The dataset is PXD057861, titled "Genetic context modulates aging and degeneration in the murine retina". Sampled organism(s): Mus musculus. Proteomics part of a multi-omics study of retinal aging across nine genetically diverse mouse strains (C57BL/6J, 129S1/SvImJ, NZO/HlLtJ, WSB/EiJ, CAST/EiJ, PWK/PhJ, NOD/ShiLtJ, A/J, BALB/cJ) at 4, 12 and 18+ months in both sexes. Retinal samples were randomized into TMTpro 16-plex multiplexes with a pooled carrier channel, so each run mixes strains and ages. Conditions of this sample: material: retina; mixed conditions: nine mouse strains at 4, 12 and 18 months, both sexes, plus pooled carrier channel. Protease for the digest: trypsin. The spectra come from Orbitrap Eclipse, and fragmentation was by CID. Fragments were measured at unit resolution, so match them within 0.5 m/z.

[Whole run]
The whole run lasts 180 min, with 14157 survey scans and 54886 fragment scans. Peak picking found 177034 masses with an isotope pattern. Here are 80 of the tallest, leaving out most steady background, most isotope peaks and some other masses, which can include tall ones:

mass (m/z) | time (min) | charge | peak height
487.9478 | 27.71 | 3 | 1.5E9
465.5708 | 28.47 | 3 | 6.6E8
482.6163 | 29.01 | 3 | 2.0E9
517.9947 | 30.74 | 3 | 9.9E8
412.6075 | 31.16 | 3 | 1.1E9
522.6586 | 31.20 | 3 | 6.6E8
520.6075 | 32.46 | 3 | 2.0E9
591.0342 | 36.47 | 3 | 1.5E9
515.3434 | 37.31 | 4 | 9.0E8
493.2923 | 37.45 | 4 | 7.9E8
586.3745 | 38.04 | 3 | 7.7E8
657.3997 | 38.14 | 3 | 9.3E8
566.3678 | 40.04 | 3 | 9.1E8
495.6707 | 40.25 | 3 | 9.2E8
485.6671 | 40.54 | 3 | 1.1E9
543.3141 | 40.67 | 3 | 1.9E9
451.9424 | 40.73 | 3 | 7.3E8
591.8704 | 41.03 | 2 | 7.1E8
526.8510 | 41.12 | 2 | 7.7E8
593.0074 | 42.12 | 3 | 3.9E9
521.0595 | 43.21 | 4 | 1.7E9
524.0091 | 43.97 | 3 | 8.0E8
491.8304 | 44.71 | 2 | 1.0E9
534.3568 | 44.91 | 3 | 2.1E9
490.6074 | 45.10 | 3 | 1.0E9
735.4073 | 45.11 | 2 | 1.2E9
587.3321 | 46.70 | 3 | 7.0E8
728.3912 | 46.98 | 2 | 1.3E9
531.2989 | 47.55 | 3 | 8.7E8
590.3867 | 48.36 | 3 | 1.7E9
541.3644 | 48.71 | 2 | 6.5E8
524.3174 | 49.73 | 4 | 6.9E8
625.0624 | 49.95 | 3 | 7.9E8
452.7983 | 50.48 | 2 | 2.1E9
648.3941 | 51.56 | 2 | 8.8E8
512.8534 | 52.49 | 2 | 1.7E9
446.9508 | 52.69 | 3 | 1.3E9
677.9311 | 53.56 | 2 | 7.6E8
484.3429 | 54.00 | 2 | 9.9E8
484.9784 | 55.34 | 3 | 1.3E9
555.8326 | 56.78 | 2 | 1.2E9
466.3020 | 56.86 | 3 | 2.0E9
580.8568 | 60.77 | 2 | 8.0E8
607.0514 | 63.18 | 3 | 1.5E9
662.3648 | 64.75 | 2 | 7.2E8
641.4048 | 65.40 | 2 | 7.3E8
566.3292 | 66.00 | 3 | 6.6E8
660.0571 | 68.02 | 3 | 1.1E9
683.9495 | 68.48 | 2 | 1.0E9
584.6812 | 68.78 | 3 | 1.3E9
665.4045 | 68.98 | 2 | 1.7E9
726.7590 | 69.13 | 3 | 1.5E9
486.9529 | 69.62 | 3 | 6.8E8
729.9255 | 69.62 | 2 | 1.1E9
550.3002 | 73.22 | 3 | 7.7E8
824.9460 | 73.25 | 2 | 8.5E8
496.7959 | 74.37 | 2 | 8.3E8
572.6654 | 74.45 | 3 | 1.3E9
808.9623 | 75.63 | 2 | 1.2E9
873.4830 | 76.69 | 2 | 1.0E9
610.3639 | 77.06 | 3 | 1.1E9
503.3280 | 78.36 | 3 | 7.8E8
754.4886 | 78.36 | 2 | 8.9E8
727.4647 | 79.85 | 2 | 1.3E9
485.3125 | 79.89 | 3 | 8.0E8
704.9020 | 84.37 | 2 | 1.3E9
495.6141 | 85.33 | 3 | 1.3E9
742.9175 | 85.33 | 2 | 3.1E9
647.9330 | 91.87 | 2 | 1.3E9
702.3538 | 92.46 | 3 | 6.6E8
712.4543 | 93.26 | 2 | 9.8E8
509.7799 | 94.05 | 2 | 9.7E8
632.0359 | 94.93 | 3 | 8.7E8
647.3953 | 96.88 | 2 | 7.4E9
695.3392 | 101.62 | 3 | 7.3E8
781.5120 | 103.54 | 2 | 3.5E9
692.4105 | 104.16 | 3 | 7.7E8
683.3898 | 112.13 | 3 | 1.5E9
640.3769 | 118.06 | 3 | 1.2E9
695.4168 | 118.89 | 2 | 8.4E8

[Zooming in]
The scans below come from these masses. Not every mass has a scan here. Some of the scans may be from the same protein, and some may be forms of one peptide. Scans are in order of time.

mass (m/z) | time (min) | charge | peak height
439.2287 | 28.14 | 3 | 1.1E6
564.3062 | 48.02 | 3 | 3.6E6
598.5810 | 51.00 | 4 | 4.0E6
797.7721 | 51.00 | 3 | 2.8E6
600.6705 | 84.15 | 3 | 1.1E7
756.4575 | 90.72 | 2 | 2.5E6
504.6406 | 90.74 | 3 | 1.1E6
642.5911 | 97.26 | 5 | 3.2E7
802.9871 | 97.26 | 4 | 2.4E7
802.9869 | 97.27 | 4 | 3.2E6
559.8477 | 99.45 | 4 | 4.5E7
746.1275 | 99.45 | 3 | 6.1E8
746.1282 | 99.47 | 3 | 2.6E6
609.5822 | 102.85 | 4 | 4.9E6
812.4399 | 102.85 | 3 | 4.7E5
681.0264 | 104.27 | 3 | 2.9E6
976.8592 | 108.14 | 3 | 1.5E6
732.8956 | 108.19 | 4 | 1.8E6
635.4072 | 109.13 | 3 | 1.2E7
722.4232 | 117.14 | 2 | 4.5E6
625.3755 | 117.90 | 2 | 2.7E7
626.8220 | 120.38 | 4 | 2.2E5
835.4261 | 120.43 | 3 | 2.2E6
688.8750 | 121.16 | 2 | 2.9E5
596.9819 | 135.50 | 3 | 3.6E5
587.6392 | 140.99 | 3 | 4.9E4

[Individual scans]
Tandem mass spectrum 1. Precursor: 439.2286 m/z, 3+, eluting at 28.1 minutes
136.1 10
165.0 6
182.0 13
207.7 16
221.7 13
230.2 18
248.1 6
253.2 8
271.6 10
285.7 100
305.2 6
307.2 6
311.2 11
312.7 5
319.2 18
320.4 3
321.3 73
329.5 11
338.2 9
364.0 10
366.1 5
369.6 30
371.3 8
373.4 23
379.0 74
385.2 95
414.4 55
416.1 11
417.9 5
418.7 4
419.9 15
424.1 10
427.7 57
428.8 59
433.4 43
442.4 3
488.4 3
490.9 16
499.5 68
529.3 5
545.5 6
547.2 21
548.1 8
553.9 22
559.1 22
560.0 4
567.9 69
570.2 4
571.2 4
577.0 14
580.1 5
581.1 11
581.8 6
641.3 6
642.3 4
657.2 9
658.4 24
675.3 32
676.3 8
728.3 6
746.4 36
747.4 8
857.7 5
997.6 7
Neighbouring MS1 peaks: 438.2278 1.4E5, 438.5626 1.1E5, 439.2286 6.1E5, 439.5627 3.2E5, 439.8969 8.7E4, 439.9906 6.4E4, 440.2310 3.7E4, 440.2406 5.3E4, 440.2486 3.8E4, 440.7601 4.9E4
Explained peaks: 182.0 -> y1 +Y; 319.2 -> y2 +H; 547.2 -> y4 +ID; 675.3 -> y5 +Q; 338.2 -> y5++; 746.4 -> y6 +A; 442.4 -> b1 +(+304.21)-H; 221.7 -> b1++; 570.2 -> b2 +Q; 285.7 -> b2++; 641.3 -> b3 +A; 321.3 -> b3++; 385.2 -> b4++ +Q; 997.6 -> b6 +ID; 499.5 -> b6++; 567.9 -> b7++ +H; 379.0 -> b7+++; 416.1 -> y3-H2O; 529.3 -> y4-H2O; 559.1 -> b7-H2O++; 414.4 -> a1; 433.4 -> precursor-H2O+++; 136.1 -> imm. Y; 548.1 -> y4 isotope; 676.3 -> y5 isotope; 747.4 -> y6 isotope
Sequence: (+304.21)-HQAQIDHY (prob. 99%)
From: Reticulon-4 (Rtn4, Q99P72)

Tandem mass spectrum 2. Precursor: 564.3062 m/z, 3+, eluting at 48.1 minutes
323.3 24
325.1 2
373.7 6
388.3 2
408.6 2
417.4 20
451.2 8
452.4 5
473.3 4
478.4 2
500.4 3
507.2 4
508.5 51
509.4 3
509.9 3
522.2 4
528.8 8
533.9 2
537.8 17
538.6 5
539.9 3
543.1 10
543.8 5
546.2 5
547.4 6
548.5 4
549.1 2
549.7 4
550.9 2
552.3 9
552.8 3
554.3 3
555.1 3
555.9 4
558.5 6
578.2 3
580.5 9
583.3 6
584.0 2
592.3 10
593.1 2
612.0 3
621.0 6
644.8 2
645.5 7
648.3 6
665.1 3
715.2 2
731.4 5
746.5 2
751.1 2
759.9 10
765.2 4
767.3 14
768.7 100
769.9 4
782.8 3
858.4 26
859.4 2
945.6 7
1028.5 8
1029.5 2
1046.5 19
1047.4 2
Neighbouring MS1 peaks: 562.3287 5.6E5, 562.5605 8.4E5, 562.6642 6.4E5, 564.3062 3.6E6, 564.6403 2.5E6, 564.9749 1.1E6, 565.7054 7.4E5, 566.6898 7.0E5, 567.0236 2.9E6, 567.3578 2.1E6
Explained peaks: 451.2 -> y1 +K(+304.21); 508.5 -> y2 +G; 645.5 -> y3 +H; 323.3 -> y3++; 746.5 -> y4 +T; 417.4 -> y5++ +S; 580.5 -> b2 +(+304.21)-FQ; 858.4 -> b4 +YD; 945.6 -> b5 +S; 1046.5 -> b6 +T; 592.3 -> b7++ +H; 1028.5 -> b6-H2O; 552.3 -> a2; 509.4 -> y2 isotope; 859.4 -> b4 isotope; 1047.4 -> b6 isotope
Sequence: (+304.21)-FQYDSTHGK(+304.21) (prob. 99%)
From: Glyceraldehyde-3-phosphate dehydrogenase (Gapdh, P16858)

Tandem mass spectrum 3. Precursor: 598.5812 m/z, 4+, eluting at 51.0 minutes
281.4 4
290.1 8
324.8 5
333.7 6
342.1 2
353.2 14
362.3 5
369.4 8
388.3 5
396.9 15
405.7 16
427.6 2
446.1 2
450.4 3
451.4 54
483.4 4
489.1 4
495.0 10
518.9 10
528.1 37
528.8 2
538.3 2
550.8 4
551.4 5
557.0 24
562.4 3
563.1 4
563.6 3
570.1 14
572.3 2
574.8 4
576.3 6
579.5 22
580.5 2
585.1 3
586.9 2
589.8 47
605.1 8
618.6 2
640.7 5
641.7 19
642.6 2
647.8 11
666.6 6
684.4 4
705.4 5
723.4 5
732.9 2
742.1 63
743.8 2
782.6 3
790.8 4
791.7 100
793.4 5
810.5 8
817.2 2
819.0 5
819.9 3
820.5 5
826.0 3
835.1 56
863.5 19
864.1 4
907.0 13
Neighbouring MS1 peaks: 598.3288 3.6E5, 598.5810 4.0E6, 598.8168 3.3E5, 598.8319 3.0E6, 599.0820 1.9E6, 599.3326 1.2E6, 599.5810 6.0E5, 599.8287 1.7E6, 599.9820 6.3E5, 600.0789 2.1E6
Explained peaks: 451.4 -> y1 +K(+304.21); 579.5 -> y2 +Q; 666.6 -> y3 +S; 723.4 -> y4 +G; 810.5 -> y5 +S; 405.7 -> y5++; 369.4 -> b1++ +(+304.21)-K(+304.21); 518.9 -> b4++ +PMA; 742.1 -> b8++; 791.7 -> b9++ +V; 835.1 -> b10++ +S; 863.5 -> b11++ +G; 907.0 -> b12++ +S; 580.5 -> y2 isotope
Sequence: (+304.21)-K(+304.21)PMADESDVSGSQK(+304.21) (prob. 99%)
From: Short-wave-sensitive opsin 1 (Opn1sw, P51491)

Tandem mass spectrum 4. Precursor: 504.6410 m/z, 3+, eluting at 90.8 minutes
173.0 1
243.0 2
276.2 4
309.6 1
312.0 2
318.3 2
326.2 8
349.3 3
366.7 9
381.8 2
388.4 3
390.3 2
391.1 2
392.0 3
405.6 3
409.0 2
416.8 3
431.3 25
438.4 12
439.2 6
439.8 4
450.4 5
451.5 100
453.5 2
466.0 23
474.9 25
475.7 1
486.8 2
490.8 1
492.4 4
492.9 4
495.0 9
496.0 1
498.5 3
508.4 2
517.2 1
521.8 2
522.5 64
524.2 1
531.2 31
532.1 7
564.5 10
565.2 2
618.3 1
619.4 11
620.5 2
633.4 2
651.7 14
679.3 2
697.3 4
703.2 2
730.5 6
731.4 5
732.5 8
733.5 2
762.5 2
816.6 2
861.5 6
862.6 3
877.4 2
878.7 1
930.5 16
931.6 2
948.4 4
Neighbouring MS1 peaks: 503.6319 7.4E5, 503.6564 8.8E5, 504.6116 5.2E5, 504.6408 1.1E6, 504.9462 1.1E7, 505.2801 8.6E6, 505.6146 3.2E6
Explained peaks: 451.5 -> y1 +K(+304.21); 564.5 -> y2 +L; 619.4 -> b2 +(+304.21)-WQ; 732.5 -> b3 +L; 366.7 -> b3++; 861.5 -> b4 +E; 431.3 -> b4++; 948.4 -> b5 +S; 474.9 -> b5++; 531.2 -> b6++ +L; 762.5 -> y4-H2O; 438.4 -> y5-H2O++; 930.5 -> b5-H2O; 466.0 -> b5-H2O++; 522.5 -> b6-H2O++; 620.5 -> b2 isotope; 733.5 -> b3 isotope; 862.6 -> b4 isotope
Sequence: (+304.21)-WQLESLK(+304.21) (prob. 95%)
From: Tumor necrosis factor alpha-induced protein 3 (Tnfaip3, Q60769)

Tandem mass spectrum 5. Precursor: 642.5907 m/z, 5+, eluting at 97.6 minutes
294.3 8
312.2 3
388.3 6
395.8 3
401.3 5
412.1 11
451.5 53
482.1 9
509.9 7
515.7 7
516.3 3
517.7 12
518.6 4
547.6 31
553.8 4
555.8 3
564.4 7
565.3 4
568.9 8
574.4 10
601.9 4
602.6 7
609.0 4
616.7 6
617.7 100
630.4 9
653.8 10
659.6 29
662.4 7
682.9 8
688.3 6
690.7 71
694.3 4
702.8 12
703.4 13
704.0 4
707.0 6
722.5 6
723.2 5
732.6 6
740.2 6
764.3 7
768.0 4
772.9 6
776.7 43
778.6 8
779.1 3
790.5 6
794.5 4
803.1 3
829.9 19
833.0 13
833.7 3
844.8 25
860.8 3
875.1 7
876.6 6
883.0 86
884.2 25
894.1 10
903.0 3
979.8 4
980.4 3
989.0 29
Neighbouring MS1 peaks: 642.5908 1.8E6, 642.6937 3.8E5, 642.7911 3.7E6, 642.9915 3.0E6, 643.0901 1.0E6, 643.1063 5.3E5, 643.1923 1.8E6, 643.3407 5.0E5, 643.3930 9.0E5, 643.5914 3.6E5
Explained peaks: 451.5 -> y1 +K(+304.21); 574.4 -> y7++; 703.4 -> y9++ +QE; 776.7 -> y10++ +F; 833.0 -> y11++ +I; 989.0 -> y14++ +PIT; 659.6 -> y14+++; 517.7 -> b2 +(+304.21)-LV; 630.4 -> b3 +I; 617.7 -> b6++ +NGK(+304.21); 829.9 -> b10++; 844.8 -> b17+++; 883.0 -> b18+++ +N; 547.6 -> y2-NH3; 602.6 -> a3; 518.6 -> b2 isotope
Sequence: (+304.21)-LVINGK(+304.21)PITIFQERDPTNIK(+304.21) (prob. 99%)
From: Glyceraldehyde-3-phosphate dehydrogenase (Gapdh, P16858)

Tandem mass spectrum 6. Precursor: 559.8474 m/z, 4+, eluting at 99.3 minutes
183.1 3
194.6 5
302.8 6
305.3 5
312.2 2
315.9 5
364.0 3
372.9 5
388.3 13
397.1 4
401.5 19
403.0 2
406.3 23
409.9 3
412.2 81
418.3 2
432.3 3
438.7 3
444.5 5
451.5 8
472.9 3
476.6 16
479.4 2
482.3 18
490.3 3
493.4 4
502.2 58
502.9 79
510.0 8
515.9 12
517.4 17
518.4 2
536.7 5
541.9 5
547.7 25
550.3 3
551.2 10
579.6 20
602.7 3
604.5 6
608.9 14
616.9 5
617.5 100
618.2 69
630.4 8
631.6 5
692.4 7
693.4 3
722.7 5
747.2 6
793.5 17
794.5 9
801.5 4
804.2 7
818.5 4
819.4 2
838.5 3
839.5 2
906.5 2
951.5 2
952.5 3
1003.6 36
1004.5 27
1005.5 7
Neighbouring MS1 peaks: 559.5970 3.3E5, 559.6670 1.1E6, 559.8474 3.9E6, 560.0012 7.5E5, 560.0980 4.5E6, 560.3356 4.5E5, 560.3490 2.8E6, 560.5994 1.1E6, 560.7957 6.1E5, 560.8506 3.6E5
Compared with scan 5, this peptide measures about 972.56 Da lighter. The peaks in common include scan 5's b2, b3 and b6++.
Explained peaks: 432.3 -> y3 +QER; 692.4 -> y5 +IF; 793.5 -> y6 +T; 906.5 -> y7 +I; 1003.6 -> y8 +P; 502.2 -> y8++; 804.2 -> y11++ +NGK(+304.21); 418.3 -> b1 +(+304.21)-L; 517.4 -> b2 +V; 630.4 -> b3 +I; 801.5 -> b5 +NG; 401.5 -> b5++; 617.5 -> b6++ +K(+304.21); 518.4 -> b2 isotope; 631.6 -> b3 isotope; 693.4 -> y5 isotope; 794.5 -> y6 isotope; 1004.5 -> y8 isotope
Sequence: (+304.21)-LVINGK(+304.21)PITIFQER (prob. 99%)
From: Glyceraldehyde-3-phosphate dehydrogenase (Gapdh, P16858)

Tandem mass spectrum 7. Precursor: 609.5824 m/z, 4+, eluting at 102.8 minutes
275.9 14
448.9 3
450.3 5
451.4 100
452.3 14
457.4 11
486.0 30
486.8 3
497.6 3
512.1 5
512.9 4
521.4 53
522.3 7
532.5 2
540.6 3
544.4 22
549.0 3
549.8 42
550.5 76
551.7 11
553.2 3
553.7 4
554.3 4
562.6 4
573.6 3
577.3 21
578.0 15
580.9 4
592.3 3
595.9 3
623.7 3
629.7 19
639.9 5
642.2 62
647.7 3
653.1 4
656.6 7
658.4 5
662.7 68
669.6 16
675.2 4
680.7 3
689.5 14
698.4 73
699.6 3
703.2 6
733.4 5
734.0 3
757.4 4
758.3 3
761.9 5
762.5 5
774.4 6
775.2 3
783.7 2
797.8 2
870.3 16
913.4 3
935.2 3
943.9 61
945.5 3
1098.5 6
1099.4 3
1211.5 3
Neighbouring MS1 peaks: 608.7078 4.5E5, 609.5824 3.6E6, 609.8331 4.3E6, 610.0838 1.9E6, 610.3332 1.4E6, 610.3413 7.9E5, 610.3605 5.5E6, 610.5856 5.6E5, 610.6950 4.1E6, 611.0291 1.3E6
Explained peaks: 451.4 -> y1 +K(+304.21); 550.5 -> y2 +V; 275.9 -> y2++; 577.3 -> y7++; 669.6 -> y9++ +IA; 733.4 -> y11++ +AG; 913.4 -> b6; 457.4 -> b6++; 486.0 -> b7++ +G; 1098.5 -> b9 +AG; 549.8 -> b9++; 1211.5 -> b10 +I; 642.2 -> b11++ +A; 870.3 -> b15++; 943.9 -> b16++ +F; 532.5 -> y2-H2O; 689.5 -> b12-H2O++ or y10-NH3++; 698.4 -> b12++ or y10++; 452.3 -> y1 isotope; 1099.4 -> b9 isotope
Sequence: (+304.21)-SSTFDAGAGIALNDNFVK(+304.21) (prob. 99%)
From: Glyceraldehyde-3-phosphate dehydrogenase (Gapdh, P16858)

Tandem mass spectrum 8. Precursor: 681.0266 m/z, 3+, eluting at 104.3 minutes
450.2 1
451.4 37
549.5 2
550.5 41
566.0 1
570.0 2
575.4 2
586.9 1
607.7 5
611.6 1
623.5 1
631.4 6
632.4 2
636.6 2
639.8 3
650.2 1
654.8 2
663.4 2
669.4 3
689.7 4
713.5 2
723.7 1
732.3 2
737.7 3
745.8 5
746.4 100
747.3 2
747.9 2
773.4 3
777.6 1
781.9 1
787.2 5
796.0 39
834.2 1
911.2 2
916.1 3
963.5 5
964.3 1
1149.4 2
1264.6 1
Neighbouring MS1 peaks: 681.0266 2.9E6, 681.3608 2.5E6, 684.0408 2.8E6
Explained peaks: 451.4 -> y1 +K(+304.21); 550.5 -> y2 +V; 663.4 -> y3 +L; 963.5 -> b5; 689.7 -> b8++ +WDN; 746.4 -> b9++ +L; 796.0 -> b10++ +V; 964.3 -> b5 isotope
Sequence: (+304.21)-NWNDEWDNLVK(+304.21) (prob. 99%)
From: Tumor necrosis factor alpha-induced protein 3 (Tnfaip3, Q60769)

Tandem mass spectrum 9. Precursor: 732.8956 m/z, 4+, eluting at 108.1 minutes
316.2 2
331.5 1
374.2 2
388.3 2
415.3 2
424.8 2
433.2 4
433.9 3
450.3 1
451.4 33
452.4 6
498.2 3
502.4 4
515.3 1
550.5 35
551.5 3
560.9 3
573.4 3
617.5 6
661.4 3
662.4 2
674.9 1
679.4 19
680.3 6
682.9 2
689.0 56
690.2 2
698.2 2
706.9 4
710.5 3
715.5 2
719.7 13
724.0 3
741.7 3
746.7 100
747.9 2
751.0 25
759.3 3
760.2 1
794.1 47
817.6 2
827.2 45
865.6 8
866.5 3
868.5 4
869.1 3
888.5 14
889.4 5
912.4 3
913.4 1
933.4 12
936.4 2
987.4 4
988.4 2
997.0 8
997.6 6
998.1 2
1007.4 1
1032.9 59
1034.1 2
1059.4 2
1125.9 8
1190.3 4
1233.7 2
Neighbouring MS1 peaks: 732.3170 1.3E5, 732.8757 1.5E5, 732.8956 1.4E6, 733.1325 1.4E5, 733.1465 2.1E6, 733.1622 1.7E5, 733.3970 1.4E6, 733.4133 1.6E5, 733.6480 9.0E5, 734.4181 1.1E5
Explained peaks: 451.4 -> y1 +K(+304.21); 550.5 -> y2 +V; 679.4 -> y3 +E; 865.6 -> y4 +W; 719.7 -> y9++; 912.4 -> b5; 1059.4 -> b6 +F; 746.7 -> b7++ +K(+304.21); 868.5 -> b9++ +PF; 933.4 -> b10++ +E; 997.0 -> b11++ +Q; 1032.9 -> b12++ +A; 1125.9 -> b13++ +W; 1190.3 -> b14++ +E; 452.4 -> y1 isotope; 551.5 -> y2 isotope; 680.3 -> y3 isotope; 866.5 -> y4 isotope; 913.4 -> b5 isotope
Sequence: (+304.21)-EEYADFK(+304.21)PFEQAWEVK(+304.21) (prob. 99%)
From: Reticulon-4 (Rtn4, Q99P72)

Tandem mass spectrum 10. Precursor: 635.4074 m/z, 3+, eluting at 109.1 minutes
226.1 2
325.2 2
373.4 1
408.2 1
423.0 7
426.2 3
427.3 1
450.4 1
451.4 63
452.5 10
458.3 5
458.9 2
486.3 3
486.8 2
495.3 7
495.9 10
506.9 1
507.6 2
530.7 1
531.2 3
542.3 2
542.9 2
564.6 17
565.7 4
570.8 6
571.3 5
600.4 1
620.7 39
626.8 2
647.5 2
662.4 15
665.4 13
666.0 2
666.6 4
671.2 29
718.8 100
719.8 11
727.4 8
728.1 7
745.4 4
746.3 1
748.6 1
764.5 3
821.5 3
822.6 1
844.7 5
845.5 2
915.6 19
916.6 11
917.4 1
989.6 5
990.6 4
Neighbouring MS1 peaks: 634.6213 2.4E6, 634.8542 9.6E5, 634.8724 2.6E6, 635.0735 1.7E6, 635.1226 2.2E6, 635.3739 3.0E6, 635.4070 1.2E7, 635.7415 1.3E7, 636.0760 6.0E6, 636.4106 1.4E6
Explained peaks: 451.4 -> y1 +K(+304.21); 564.6 -> y2 +L; 665.4 -> y3 +T; 764.5 -> y4 +V; 821.5 -> y5 +G; 989.6 -> y7 +PA; 495.3 -> y7++; 745.4 -> b4; 844.7 -> b5 +V; 915.6 -> b6 +A; 458.3 -> b6++; 570.8 -> b9++ +PAG; 620.7 -> b10++ +V; 671.2 -> b11++ +T; 486.3 -> y7-H2O++; 718.8 -> b12-H2O++; 662.4 -> b11-H2O++ or b11-NH3++; 727.4 -> b12++ or b4-H2O; 452.5 -> y1 isotope; 565.7 -> y2 isotope; 746.3 -> b4 isotope; 822.6 -> y5 isotope; 845.5 -> b5 isotope; 916.6 -> b6 isotope; 990.6 -> y7 isotope
Sequence: (+304.21)-VELVVAPAGVTLK(+304.21) (prob. 99%)
From: Inosine-5'-monophosphate dehydrogenase 1 (Impdh1, P50096)

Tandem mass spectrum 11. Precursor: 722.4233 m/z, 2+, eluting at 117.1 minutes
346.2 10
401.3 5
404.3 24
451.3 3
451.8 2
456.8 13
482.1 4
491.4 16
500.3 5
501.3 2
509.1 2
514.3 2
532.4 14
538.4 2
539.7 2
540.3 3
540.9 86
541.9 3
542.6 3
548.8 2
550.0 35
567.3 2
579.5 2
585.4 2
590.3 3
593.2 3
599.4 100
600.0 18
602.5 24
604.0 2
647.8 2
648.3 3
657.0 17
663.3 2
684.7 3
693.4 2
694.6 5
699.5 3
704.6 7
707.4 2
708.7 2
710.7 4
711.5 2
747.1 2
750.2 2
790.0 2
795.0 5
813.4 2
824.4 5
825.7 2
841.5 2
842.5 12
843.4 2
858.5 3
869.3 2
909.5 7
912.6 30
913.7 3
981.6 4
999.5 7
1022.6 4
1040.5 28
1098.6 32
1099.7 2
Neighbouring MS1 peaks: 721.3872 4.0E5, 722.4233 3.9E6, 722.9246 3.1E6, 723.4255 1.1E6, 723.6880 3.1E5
Explained peaks: 346.2 -> y3 +VDL; 532.4 -> y5 +SV; 842.5 -> y8 +PNV; 1040.5 -> y10 +PT; 404.3 -> b1 +(+304.21)-V; 602.5 -> b3 +PT; 699.5 -> b4 +P; 813.4 -> b5 +N; 912.6 -> b6 +V; 999.5 -> b7 +S; 1098.6 -> b8 +V; 514.3 -> y5-H2O; 824.4 -> y8-H2O; 1022.6 -> y10-H2O; 981.6 -> b7-H2O; 843.4 -> y8 isotope; 913.7 -> b6 isotope; 1099.7 -> b8 isotope
Sequence: (+304.21)-VPTPNVSVVDL (prob. 99%)
From: Glyceraldehyde-3-phosphate dehydrogenase (Gapdh, P16858) (or a close relative)

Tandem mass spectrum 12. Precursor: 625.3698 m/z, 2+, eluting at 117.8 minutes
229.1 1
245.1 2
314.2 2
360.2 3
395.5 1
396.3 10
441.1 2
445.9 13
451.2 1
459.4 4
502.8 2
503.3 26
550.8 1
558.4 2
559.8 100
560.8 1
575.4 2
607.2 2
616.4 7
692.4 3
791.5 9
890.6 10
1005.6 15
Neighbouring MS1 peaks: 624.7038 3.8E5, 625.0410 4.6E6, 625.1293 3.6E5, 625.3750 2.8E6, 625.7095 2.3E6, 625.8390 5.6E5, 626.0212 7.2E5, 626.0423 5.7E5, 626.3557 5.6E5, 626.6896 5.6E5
Explained peaks: 360.2 -> y3 +DLL; 459.4 -> y4 +V; 692.4 -> b5; 791.5 -> b6 +V; 890.6 -> b7 +V; 1005.6 -> b8 +D; 575.4 -> b4-H2O; 616.4 -> precursor-H2O++
Sequence: (+304.21)-GSGSVVVDLL (prob. 90%)
From: a variant or close relative of Reticulon-4 (Rtn4, Q99P72)

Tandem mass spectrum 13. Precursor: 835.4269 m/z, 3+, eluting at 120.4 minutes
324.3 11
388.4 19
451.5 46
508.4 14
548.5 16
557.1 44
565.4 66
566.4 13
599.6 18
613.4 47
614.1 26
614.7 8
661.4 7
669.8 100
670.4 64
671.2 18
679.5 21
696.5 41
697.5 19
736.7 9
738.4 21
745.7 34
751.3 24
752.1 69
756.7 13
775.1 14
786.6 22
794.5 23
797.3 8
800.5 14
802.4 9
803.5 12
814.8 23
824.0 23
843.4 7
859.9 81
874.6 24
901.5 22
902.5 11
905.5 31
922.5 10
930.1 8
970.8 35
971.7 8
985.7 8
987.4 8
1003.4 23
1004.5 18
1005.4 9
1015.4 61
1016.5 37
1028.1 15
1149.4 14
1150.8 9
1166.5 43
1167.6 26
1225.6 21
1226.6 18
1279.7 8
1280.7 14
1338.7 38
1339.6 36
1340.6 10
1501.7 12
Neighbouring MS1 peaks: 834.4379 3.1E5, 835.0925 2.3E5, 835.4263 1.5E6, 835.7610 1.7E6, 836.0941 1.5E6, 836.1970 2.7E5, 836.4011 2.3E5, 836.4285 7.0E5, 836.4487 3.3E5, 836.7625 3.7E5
Explained peaks: 565.4 -> y2 +NK(+304.21); 696.5 -> y3 +M; 843.4 -> y4 +F; 1003.4 -> y5 +C(+57.02); 1166.5 -> y6 +Y; 1279.7 -> y7 +I; 745.7 -> y9++ +PI; 802.4 -> y10++ +N; 738.4 -> b4; 901.5 -> b5 +Y; 1015.4 -> b6 +N; 557.1 -> b7++ +P; 1225.6 -> b8 +I; 613.4 -> b8++; 1338.7 -> b9 +I; 669.8 -> b9++; 1501.7 -> b10 +Y; 751.3 -> b10++; 970.8 -> b13++ +C(+57.02)FM; 1149.4 -> y6-NH3; 987.4 -> a6; 566.4 -> y2 isotope; 697.5 -> y3 isotope; 902.5 -> b5 isotope; 1004.5 -> y5 isotope; 1016.5 -> b6 isotope; 1167.6 -> y6 isotope; 1226.6 -> b8 isotope; 1339.6 -> b9 isotope
Sequence: (+304.21)-SSC(+57.02)VYNPIIYC(+57.02)FMNK(+304.21) (prob. 99%)
From: Short-wave-sensitive opsin 1 (Opn1sw, P51491)

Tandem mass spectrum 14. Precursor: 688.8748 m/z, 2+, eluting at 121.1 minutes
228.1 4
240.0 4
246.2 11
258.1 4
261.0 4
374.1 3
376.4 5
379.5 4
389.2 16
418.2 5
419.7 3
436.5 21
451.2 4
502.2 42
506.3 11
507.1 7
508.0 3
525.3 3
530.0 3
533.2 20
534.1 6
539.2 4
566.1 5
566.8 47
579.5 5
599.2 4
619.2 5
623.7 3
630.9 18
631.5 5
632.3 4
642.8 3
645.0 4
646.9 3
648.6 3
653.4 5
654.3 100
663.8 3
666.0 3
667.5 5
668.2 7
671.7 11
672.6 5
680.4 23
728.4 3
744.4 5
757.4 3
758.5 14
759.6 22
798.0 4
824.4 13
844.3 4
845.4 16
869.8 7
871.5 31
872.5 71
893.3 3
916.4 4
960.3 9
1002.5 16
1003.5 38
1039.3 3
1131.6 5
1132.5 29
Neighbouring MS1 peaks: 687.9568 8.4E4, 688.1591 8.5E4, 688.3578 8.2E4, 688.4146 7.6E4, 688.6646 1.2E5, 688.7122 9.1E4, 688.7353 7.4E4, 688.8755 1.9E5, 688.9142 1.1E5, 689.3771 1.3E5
Explained peaks: 246.2 -> y2 +QV; 506.3 -> y4 +ME; 619.2 -> y5 +I; 418.2 -> b1 +(+304.21)-L; 533.2 -> b2 +D; 758.5 -> b5 +PGA; 871.5 -> b6 +I; 1002.5 -> b7 +M; 1131.6 -> b8 +E; 228.1 -> y2-H2O; 534.1 -> b2 isotope
Sequence: (+304.21)-LDPGAIMEQV (prob. 99%)
From: Mitochondrial import inner membrane translocase subunit Tim13 (Timm13, P62075)

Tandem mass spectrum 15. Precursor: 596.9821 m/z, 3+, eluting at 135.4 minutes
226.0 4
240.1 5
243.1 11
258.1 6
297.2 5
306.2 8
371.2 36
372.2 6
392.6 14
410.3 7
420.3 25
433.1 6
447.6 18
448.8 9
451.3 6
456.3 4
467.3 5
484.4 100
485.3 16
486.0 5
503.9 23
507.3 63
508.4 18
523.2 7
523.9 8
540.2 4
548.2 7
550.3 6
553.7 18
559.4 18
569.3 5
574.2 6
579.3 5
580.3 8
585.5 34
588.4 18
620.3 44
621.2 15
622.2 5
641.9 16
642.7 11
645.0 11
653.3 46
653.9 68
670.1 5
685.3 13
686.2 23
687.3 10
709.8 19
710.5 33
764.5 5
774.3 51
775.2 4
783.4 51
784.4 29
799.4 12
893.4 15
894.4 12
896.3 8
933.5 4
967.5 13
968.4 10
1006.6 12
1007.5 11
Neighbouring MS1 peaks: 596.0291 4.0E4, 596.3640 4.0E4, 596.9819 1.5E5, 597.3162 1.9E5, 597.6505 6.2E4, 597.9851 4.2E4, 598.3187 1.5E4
Explained peaks: 306.2 -> y2 +MR; 420.3 -> y3 +N; 507.3 -> y4 +S; 620.3 -> y5 +L; 783.4 -> y6 +Y; 896.3 -> y7 +L; 967.5 -> y8 +A; 548.2 -> y9++ +Q; 653.3 -> y11++ +LP; 709.8 -> y12++ +L; 774.3 -> y13++ +Q; 243.1 -> b2 +(+42.01)-AE; 371.2 -> b3 +Q; 893.4 -> b8; 447.6 -> b8++; 1006.6 -> b9 +L; 503.9 -> b9++; 585.5 -> b10++ +Y; 641.9 -> b11++ +L; 685.3 -> b12++ +S; 467.3 -> b4-NH3; 579.3 -> b5-H2O; 580.3 -> b5-NH3; 484.4 -> y8++ or b4; 372.2 -> b3 isotope; 508.4 -> y4 isotope; 621.2 -> y5 isotope; 784.4 -> y6 isotope; 968.4 -> y8 isotope
Sequence: (+42.01)-AEQLLPQALYLSNMR (prob. 99%)
From: Tumor necrosis factor alpha-induced protein 3 (Tnfaip3, Q60769)

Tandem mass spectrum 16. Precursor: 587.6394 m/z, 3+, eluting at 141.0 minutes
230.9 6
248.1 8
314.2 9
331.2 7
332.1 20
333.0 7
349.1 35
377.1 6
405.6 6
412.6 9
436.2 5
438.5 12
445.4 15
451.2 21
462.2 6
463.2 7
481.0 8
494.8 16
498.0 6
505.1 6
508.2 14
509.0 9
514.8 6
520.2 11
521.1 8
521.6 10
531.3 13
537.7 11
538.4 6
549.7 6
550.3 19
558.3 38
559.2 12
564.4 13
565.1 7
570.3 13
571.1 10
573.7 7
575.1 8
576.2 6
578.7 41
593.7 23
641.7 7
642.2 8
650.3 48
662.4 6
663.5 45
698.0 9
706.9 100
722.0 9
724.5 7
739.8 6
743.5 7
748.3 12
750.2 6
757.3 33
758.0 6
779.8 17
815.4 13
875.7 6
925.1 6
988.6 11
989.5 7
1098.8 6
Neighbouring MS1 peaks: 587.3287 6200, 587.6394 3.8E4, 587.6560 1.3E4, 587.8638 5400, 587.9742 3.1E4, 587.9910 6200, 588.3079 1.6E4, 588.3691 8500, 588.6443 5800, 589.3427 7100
Explained peaks: 248.1 -> y2 +ND; 349.1 -> y3 +T; 462.2 -> y4 +I; 575.1 -> y5 +L; 550.3 -> b3 +(+304.21)-SGT; 663.5 -> b4 +I; 463.2 -> b6++ +FD; 520.2 -> b7++ +N; 593.7 -> b8++ +F; 650.3 -> b9++ +L; 706.9 -> b10++ +I; 757.3 -> b11++ +T; 331.2 -> y3-H2O; 558.3 -> y5-NH3; 698.0 -> b10-H2O++; 332.1 -> y3-NH3 or b4++; 559.2 -> y5-NH3 isotope
Sequence: (+304.21)-SGTIFDNFLITND (prob. 99%)
From: Calreticulin (Calr, P14211)

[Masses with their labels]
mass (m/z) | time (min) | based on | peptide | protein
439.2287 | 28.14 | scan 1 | (+304.21)-HQAQIDHY | Rtn4
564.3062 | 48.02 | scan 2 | (+304.21)-FQYDSTHGK(+304.21) | Gapdh
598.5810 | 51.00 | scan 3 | (+304.21)-K(+304.21)PMADESDVSGSQK(+304.21) | Opn1sw
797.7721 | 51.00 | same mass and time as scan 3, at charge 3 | (+304.21)-K(+304.21)PMADESDVSGSQK(+304.21) | Opn1sw
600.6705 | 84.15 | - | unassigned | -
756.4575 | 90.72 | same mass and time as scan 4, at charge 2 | (+304.21)-WQLESLK(+304.21) | Tnfaip3
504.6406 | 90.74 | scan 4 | (+304.21)-WQLESLK(+304.21) | Tnfaip3
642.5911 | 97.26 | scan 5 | (+304.21)-LVINGK(+304.21)PITIFQERDPTNIK(+304.21) | Gapdh
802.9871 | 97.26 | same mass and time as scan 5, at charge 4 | (+304.21)-LVINGK(+304.21)PITIFQERDPTNIK(+304.21) | Gapdh
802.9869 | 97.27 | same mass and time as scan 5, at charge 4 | (+304.21)-LVINGK(+304.21)PITIFQERDPTNIK(+304.21) | Gapdh
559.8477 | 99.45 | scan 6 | (+304.21)-LVINGK(+304.21)PITIFQER | Gapdh
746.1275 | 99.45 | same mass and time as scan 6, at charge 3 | (+304.21)-LVINGK(+304.21)PITIFQER | Gapdh
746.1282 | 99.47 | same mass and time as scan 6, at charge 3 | (+304.21)-LVINGK(+304.21)PITIFQER | Gapdh
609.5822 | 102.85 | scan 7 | (+304.21)-SSTFDAGAGIALNDNFVK(+304.21) | Gapdh
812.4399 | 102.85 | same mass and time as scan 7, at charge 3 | (+304.21)-SSTFDAGAGIALNDNFVK(+304.21) | Gapdh
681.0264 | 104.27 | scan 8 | (+304.21)-NWNDEWDNLVK(+304.21) | Tnfaip3
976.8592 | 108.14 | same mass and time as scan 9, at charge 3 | (+304.21)-EEYADFK(+304.21)PFEQAWEVK(+304.21) | Rtn4
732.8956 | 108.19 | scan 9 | (+304.21)-EEYADFK(+304.21)PFEQAWEVK(+304.21) | Rtn4
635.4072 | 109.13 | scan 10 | (+304.21)-VELVVAPAGVTLK(+304.21) | Impdh1
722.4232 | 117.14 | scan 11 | (+304.21)-VPTPNVSVVDL | Gapdh (or a close relative)
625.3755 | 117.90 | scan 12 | (+304.21)-GSGSVVVDLL | a variant or close relative of Rtn4
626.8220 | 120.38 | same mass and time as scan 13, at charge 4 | (+304.21)-SSC(+57.02)VYNPIIYC(+57.02)FMNK(+304.21) | Opn1sw
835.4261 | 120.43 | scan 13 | (+304.21)-SSC(+57.02)VYNPIIYC(+57.02)FMNK(+304.21) | Opn1sw
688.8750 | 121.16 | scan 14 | (+304.21)-LDPGAIMEQV | Timm13
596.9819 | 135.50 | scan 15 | (+42.01)-AEQLLPQALYLSNMR | Tnfaip3
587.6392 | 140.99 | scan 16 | (+304.21)-SGTIFDNFLITND | Calr

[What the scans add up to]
- Scans 1, 9 and 12: 3 peptides of Reticulon-4 (Rtn4, Q99P72) or of its close relatives.
- Scans 2, 5, 6, 7 and 11: 5 peptides of Glyceraldehyde-3-phosphate dehydrogenase (Gapdh, P16858). These scans cover residues 45-53, 65-84, 233-243 and 290-307 of its 333 residues. 1 of the peptides could also come from a close relative.
- Scans 3 and 13: 2 peptides of Short-wave-sensitive opsin 1 (Opn1sw, P51491). These scans cover residues 292-306 and 319-332 of its 346 residues.
- Scans 4, 8 and 15: 3 peptides of Tumor necrosis factor alpha-induced protein 3 (Tnfaip3, Q60769). These scans cover residues 2-16, 142-148 and 163-173 of its 775 residues.